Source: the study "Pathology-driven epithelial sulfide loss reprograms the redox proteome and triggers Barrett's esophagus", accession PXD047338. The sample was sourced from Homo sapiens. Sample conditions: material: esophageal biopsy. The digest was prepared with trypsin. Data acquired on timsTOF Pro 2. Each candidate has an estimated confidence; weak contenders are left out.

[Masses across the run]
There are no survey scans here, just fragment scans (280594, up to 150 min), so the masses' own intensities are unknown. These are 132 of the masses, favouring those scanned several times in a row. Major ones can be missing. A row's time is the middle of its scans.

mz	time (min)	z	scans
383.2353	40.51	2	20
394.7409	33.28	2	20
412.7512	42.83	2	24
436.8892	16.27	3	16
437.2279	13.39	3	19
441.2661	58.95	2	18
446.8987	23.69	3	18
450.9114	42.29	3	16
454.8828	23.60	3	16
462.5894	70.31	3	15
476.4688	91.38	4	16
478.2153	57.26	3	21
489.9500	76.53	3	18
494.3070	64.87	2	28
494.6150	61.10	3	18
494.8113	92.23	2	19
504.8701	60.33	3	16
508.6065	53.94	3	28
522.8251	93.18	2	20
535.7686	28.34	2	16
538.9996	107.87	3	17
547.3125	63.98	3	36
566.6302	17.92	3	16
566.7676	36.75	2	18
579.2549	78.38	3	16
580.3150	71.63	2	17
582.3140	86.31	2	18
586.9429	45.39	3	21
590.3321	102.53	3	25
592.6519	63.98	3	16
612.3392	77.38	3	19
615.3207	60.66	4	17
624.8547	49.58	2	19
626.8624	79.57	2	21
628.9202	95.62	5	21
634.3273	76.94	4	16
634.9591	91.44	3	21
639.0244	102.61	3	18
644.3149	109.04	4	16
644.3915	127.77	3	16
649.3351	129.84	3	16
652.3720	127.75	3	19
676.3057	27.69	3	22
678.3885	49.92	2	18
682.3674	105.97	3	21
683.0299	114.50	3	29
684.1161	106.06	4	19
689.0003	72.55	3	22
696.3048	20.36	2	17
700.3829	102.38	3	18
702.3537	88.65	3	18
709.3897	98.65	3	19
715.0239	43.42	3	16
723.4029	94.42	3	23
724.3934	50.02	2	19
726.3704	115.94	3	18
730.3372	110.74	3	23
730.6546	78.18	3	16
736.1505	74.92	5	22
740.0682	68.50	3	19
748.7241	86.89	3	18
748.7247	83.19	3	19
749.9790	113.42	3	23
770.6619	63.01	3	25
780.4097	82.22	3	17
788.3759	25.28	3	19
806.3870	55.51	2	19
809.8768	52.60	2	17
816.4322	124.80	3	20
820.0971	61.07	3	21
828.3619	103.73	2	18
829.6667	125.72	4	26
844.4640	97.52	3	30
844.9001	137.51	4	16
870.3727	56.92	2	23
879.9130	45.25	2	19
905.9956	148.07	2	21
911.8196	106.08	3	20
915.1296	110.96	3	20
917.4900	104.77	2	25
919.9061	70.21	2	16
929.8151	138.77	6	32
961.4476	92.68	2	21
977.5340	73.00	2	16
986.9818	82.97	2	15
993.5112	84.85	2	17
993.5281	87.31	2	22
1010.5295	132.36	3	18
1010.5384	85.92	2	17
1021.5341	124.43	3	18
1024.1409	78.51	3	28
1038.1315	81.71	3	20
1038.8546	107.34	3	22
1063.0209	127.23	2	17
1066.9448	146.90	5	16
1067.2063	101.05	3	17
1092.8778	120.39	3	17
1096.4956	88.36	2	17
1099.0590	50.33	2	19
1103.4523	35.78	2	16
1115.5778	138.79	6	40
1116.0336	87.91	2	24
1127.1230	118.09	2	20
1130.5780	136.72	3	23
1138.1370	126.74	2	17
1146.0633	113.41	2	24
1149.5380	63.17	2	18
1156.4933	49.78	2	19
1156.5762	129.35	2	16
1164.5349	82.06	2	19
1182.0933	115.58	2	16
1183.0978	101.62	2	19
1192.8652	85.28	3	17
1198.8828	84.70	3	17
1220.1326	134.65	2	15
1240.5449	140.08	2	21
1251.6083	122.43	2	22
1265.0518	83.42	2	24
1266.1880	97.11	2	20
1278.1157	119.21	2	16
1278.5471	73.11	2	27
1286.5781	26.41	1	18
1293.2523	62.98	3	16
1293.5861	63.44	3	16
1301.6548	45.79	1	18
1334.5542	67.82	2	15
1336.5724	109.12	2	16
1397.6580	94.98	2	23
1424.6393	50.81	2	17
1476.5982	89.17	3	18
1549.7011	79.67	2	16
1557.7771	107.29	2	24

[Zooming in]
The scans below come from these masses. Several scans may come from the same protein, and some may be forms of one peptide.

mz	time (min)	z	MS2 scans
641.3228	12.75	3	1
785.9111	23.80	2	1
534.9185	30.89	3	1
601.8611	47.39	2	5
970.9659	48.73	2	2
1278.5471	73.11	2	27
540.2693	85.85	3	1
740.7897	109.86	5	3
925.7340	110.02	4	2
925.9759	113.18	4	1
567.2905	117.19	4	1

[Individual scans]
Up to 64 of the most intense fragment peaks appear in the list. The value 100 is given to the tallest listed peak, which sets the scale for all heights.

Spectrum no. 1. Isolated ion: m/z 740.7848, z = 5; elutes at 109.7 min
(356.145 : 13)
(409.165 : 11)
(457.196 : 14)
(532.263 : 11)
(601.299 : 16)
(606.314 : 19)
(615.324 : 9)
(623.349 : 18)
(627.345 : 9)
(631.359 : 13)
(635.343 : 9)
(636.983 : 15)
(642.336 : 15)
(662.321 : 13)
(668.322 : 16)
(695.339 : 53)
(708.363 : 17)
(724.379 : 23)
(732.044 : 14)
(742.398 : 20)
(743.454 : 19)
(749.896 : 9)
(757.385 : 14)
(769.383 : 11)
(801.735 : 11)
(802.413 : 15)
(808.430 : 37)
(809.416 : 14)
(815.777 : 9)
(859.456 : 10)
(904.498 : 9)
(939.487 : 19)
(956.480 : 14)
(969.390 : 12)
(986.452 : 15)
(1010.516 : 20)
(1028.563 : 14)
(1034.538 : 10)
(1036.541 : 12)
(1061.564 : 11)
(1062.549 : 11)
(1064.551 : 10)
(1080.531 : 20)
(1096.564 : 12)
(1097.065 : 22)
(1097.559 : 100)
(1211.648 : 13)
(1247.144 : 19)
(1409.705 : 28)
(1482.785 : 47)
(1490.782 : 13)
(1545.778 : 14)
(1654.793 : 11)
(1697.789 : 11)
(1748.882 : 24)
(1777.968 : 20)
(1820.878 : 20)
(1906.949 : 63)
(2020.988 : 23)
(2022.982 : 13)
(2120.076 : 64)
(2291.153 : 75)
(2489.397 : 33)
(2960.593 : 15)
Proposed sequence: QSKPVTTPEEIAQVATISANGDKEIGNIISDAM[Oxidation]KK
Estimated confidence: probable, 90%
Protein: 60 kDa heat shock protein, mitochondrial (HSPD1, P10809)
Interpreted peaks:
356.145  internal PEE
623.349  b6-H2O
668.322  internal PEEIAQ
695.339  y6
742.398  b7
808.430  y7
809.416  y15-NH3++
904.498  y8-NH3
1010.516  y19++
1080.531  b10-NH3
1096.564  y21++
1097.065  y21++ M+1
1097.559  b10
1409.705  b13
1490.782  b14-H2O
1748.882  y16
1906.949  y18
2291.153  y22

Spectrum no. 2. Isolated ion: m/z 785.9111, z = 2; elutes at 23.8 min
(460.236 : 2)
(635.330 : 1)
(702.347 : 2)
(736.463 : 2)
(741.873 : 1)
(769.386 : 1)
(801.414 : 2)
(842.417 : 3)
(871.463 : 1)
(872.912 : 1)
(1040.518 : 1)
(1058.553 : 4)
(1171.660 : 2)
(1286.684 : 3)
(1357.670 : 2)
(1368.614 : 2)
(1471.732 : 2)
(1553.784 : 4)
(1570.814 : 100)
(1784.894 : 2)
Proposed sequence: VNADIEKVNQNQAK
Estimated confidence: probable, 90%
Protein: Sterol-4-alpha-carboxylate 3-dehydrogenase, decarboxylating (NSDHL, Q15738)
Interpreted peaks:
635.330  y11-NH3++
702.347  y6
801.414  y7
1058.553  y9
1171.660  y10
1286.684  y11
1471.732  y13
1570.814  prec

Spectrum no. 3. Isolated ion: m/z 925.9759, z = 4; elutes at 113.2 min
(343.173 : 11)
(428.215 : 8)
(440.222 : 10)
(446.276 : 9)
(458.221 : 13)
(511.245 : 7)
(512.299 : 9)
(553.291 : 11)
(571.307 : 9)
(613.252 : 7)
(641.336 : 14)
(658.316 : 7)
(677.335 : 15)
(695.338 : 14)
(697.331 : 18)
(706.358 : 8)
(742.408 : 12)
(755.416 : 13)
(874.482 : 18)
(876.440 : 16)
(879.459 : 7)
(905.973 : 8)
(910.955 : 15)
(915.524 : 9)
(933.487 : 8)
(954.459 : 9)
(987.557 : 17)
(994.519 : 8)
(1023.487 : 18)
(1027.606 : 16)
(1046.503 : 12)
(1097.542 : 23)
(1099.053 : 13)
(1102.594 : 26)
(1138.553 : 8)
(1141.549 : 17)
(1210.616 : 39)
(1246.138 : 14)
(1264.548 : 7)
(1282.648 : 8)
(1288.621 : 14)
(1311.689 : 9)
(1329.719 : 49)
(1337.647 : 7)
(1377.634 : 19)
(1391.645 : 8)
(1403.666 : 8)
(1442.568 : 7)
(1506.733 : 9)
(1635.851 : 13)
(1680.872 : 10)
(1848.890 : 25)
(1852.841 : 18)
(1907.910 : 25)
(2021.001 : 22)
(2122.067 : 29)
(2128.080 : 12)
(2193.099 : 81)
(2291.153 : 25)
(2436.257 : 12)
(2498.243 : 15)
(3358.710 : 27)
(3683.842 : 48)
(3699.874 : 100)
Compared with scan 1, the neutral mass is about 0.99 Da heavier. The peaks in common include scan 1's b7, b10 and y6. Moved by the same mass: that scan's y18 to 1907.910.
Proposed sequence: QSKPVTTPEEIAQVATISAN[Deamidated]GDKEIGNIISDAM[Oxidation]KK
Estimated confidence: favoured, 70%
Other candidates: QSKPVTTPEEIAQVATISANGDKEIGN[Deamidated]IISDAM[Oxidation]KK [outside chance, 15%]
Positional isomers that this scan does not fully resolve.
Protein: 60 kDa heat shock protein, mitochondrial (HSPD1, P10809)
Interpreted peaks for the leading candidate:
641.336  b12++
677.335  y6-H2O
695.338  y6
742.408  b7
910.955  y17++
954.459  y18++
1097.542  b10
1210.616  b11
1246.138  y24++
1680.872  b16
1907.910  y18
2021.001  y19
2122.067  y20
2193.099  y21

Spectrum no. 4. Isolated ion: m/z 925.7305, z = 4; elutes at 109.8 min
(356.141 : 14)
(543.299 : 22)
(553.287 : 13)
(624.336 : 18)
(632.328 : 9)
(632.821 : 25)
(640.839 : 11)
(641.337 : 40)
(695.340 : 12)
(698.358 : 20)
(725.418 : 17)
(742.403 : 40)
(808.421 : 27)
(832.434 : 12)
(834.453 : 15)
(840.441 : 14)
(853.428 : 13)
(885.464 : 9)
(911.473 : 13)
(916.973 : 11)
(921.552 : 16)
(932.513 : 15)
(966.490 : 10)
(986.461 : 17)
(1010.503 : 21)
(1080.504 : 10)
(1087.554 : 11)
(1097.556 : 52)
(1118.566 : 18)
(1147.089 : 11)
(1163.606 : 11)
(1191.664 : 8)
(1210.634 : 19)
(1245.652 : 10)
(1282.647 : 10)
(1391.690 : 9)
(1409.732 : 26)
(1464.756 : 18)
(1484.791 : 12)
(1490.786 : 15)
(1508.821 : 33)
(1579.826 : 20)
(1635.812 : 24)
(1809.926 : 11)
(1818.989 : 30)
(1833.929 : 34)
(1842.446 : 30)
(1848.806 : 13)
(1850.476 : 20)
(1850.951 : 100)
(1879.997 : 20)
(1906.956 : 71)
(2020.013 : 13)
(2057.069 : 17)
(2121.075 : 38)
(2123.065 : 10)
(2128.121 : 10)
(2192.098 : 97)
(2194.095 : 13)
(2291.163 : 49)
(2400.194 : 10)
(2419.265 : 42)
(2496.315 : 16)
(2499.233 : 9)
The same neutral mass as scan 1, in a different charge state and at about the same time. Recurring here: that scan's b7, b10, b13, y6, y7, y18, y19++ and y22.
Proposed sequence: QSKPVTTPEEIAQVATISANGDKEIGNIISDAM[Oxidation]KK
Estimated confidence: probable, 90%
Protein: 60 kDa heat shock protein, mitochondrial (HSPD1, P10809)
Interpreted peaks:
624.336  b6-NH3
632.328  b12-H2O++
632.821  b12-NH3++
641.337  b12++
695.340  y6
742.403  b7
808.421  y7
832.434  b24+++
911.473  y26+++
1010.503  y19++
1080.504  b10-NH3
1087.554  y21-H2O++
1097.556  b10
1210.634  b11
1245.652  y24++
1391.690  b13-H2O
1409.732  b13
1490.786  b14-H2O
1508.821  b14
1579.826  b15
1906.956  y18
2020.013  y19
2121.075  y20
2123.065  b21
2128.121  y21-CH4SO
2192.098  y21
2291.163  y22
2419.265  y23

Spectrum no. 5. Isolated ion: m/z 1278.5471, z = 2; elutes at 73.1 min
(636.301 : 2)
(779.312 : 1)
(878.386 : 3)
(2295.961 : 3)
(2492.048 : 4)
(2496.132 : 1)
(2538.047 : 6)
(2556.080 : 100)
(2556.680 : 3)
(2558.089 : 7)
Proposed sequence: IM[Oxidation]QSSSEVGYDAM[Dioxidation]AGDFVNMVEK
Estimated confidence: outside chance, 20%
Other candidates: IM[Oxidation]QSSSEVGYDAMAGDFVNM[Dioxidation]VEK [outside chance, 15%]
Positional isomers that this scan does not fully resolve.
Protein: 60 kDa heat shock protein, mitochondrial (HSPD1, P10809), if the peptide is right
Interpreted peaks for the leading candidate:
779.312  b7
878.386  b8
2295.961  y21
2556.080  prec

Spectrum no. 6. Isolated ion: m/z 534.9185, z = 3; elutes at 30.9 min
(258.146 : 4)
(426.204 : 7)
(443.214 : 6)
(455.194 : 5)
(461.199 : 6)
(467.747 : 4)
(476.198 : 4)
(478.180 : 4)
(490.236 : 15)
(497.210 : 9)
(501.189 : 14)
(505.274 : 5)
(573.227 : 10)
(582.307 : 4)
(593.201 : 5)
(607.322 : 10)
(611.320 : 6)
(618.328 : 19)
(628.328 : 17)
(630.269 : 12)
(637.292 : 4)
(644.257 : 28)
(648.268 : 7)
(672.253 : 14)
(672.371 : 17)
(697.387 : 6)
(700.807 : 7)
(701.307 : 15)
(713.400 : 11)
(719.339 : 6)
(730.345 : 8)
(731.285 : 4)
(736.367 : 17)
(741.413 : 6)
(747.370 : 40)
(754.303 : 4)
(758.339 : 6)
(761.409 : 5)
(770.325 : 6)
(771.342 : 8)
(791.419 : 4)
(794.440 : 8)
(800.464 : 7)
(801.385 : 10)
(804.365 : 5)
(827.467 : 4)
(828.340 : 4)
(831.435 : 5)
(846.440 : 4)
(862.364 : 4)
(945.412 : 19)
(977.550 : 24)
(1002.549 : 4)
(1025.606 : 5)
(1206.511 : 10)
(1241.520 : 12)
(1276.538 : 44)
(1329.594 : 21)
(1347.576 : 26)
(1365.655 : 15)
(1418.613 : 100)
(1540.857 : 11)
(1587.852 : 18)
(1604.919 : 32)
Proposed sequence: ALAAAGYDVEKNNSR with an aluminium ion in place of three protons (+23.958 Da); the site is not settled
Estimated confidence: probable, 90%
Protein: Histone H1.4 (H1-4, P10412) (or a close relative)
Interpreted peaks:
490.236  y4
618.328  b7
630.269  y11-NH3++
700.807  y13-H2O++
701.307  y13-NH3++
730.345  y6-NH3
747.370  y6
846.440  y7
1276.538  y11
1347.576  y12
1418.613  y13

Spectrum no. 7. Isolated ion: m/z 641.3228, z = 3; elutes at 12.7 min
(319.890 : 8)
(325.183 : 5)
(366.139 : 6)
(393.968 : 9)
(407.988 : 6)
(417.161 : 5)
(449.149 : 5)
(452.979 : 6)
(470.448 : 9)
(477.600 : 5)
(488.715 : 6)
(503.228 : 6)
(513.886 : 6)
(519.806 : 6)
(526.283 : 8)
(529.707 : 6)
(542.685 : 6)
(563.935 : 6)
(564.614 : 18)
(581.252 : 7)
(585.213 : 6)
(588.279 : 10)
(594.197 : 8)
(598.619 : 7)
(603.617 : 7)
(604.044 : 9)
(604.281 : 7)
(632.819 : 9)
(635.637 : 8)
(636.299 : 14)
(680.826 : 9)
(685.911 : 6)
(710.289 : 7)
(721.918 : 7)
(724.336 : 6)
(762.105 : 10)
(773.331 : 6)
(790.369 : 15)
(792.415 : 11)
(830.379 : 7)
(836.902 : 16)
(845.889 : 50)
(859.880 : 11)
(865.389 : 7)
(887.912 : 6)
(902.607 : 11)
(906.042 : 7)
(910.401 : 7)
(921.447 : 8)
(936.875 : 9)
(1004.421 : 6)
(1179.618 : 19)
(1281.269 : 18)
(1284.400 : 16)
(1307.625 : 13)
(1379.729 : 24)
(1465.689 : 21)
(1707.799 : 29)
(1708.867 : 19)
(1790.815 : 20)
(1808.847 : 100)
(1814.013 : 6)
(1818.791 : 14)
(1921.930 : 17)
Proposed sequence: ITQNSAEEKEDSVDKTK
Estimated confidence: probable, 90%
Protein: Microtubule-associated serine/threonine-protein kinase 4 (MAST4, O15021)
Interpreted peaks:
325.183  b3-H2O
417.161  internal SAEE
603.617  y16+++
635.637  prec-NH3+++
680.826  y12-H2O++
724.336  y13-H2O++
790.369  y14++
792.415  y7
845.889  y15-NH3++
921.447  y8
1307.625  y11
1465.689  y13
1707.799  y15
1790.815  y16-H2O
1808.847  y16
1921.930  prec

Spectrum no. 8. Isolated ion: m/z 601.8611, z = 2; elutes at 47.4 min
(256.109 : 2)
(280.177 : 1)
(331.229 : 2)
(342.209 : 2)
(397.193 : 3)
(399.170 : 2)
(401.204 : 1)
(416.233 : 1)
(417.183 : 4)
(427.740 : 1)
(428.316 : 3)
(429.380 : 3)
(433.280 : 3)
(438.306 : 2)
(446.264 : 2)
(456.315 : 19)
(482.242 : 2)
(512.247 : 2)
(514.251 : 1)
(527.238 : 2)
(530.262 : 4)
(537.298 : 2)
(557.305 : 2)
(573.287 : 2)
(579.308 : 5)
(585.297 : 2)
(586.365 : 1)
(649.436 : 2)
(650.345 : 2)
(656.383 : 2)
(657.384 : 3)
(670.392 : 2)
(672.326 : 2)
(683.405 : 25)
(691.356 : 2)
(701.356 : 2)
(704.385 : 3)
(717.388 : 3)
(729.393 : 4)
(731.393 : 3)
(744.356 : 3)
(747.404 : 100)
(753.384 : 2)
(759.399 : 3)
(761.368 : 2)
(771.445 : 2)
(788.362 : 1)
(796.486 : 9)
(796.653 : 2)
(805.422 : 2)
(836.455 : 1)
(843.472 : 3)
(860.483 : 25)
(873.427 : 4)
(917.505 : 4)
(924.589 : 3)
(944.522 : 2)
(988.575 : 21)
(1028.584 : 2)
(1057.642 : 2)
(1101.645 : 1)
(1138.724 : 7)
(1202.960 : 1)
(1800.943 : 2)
Proposed sequence: TLKIPAM[Oxidation]TIAK
Estimated confidence: secure, 99%
Protein: 60 kDa heat shock protein, mitochondrial (HSPD1, P10809)
Interpreted peaks:
331.229  y3
427.740  b8-H2O++
428.316  a4
438.306  b4-H2O
456.315  b4
530.262  internal PAM[Oxidation]TI
579.308  y5
650.345  y6
683.405  y7-CH4SO
729.393  y7-H2O
747.404  y7
771.445  b7
796.486  y8-CH4SO
843.472  y8-NH3
860.483  y8
988.575  y9
1101.645  y10

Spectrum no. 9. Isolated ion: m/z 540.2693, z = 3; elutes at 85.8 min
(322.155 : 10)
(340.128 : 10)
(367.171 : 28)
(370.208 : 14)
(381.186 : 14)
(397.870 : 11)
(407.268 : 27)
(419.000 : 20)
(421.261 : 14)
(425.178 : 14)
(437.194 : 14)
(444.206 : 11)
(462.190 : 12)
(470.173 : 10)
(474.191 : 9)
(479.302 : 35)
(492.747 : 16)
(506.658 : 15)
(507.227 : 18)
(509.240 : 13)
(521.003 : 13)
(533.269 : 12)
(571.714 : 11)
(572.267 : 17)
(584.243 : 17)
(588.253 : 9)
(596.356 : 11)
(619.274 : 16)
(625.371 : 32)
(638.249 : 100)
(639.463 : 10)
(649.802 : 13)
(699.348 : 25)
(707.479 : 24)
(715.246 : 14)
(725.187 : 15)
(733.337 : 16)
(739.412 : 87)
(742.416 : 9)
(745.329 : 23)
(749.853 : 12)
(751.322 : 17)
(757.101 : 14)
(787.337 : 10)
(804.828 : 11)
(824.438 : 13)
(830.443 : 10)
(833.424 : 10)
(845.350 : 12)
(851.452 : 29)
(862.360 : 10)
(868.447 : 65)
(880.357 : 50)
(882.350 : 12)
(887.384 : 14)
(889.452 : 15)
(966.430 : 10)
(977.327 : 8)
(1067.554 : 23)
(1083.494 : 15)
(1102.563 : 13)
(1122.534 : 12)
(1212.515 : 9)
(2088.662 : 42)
Proposed sequence: SHGPGSDLENFALFK
Estimated confidence: probable, 90%
Protein: Microtubule-associated serine/threonine-protein kinase 4 (MAST4, O15021)
Interpreted peaks:
367.171  b8-H2O++
370.208  y6++
407.268  y3
625.371  y5
638.249  b7
733.337  b8-H2O
739.412  y6
751.322  b8
862.360  b9-H2O
868.447  y7
880.357  b9
1212.515  b12

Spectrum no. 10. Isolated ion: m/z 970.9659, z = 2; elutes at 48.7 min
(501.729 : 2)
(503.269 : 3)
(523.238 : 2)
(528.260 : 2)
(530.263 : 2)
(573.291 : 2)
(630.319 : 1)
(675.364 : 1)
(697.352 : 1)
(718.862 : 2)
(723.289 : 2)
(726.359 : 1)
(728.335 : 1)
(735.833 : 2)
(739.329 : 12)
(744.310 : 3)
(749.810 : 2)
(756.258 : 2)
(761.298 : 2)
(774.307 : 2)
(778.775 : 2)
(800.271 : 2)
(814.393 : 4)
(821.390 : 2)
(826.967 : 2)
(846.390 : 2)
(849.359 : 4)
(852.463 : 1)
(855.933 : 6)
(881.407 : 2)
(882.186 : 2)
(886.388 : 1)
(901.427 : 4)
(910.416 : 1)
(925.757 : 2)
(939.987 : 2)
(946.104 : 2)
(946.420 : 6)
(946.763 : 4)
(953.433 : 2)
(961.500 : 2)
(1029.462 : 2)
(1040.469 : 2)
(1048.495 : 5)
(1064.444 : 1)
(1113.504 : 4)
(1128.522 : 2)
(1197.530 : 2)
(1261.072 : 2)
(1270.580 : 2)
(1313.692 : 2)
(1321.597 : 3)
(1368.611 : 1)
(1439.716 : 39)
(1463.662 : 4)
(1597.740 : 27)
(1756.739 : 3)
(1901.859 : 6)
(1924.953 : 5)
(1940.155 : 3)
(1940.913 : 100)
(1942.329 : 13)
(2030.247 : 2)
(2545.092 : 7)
Proposed sequence: TELPSPESAQSPSPSGDVR
Estimated confidence: probable, 90%
Protein: Microtubule-associated serine/threonine-protein kinase 4 (MAST4, O15021)
Interpreted peaks:
528.260  b5
630.319  y6
814.393  y8
855.933  y17++
901.427  y9
1040.469  b10
1597.740  y16

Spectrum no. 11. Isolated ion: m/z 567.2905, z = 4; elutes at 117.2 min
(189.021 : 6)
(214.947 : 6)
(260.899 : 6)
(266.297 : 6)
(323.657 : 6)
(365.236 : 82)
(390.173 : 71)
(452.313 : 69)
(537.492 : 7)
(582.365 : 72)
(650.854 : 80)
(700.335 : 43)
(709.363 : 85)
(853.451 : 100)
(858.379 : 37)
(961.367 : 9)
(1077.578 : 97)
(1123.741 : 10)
Proposed sequence: [Acetyl]-MWNLLHETDSAVATARRPR
Estimated confidence: uncertain, 60%
Protein: Glutamate carboxypeptidase 2 (FOLH1, Q04609), if the peptide is right
Interpreted peaks:
650.854  y12++
700.335  b5

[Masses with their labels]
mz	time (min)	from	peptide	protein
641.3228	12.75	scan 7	ITQNSAEEKEDSVDKTK	MAST4
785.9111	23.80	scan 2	VNADIEKVNQNQAK	NSDHL
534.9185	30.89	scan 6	ALAAAGYDVEKNNSR with an aluminium ion in place of three protons (+23.958 Da); the site is not settled	H1-4 (or a close relative)
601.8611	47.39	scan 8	TLKIPAM[Oxidation]TIAK	HSPD1
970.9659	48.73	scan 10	TELPSPESAQSPSPSGDVR	MAST4
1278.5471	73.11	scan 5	IM[Oxidation]QSSSEVGYDAM[Dioxidation]AGDFVNMVEK (only a guess)	HSPD1, if the peptide is right
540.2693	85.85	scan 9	SHGPGSDLENFALFK	MAST4
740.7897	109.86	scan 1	QSKPVTTPEEIAQVATISANGDKEIGNIISDAM[Oxidation]KK	HSPD1
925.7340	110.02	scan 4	QSKPVTTPEEIAQVATISANGDKEIGNIISDAM[Oxidation]KK	HSPD1
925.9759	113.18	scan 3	QSKPVTTPEEIAQVATISAN[Deamidated]GDKEIGNIISDAM[Oxidation]KK (site uncertain)	HSPD1
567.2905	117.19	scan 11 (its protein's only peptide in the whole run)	[Acetyl]-MWNLLHETDSAVATARRPR (uncertain)	FOLH1, if the peptide is right (rests on one peptide)

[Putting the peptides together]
- Scans 1, 3, 4 and 8: 2 peptides of 60 kDa heat shock protein, mitochondrial (HSPD1, P10809). These scans cover residues 158-192 and 471-481 of its 573 residues. Scan 5 may belong here too.
- Scans 7, 9 and 10: 3 peptides of Microtubule-associated serine/threonine-protein kinase 4 (MAST4, O15021). These scans cover residues 918-934, 1554-1568 and 1818-1836 of its 2623 residues.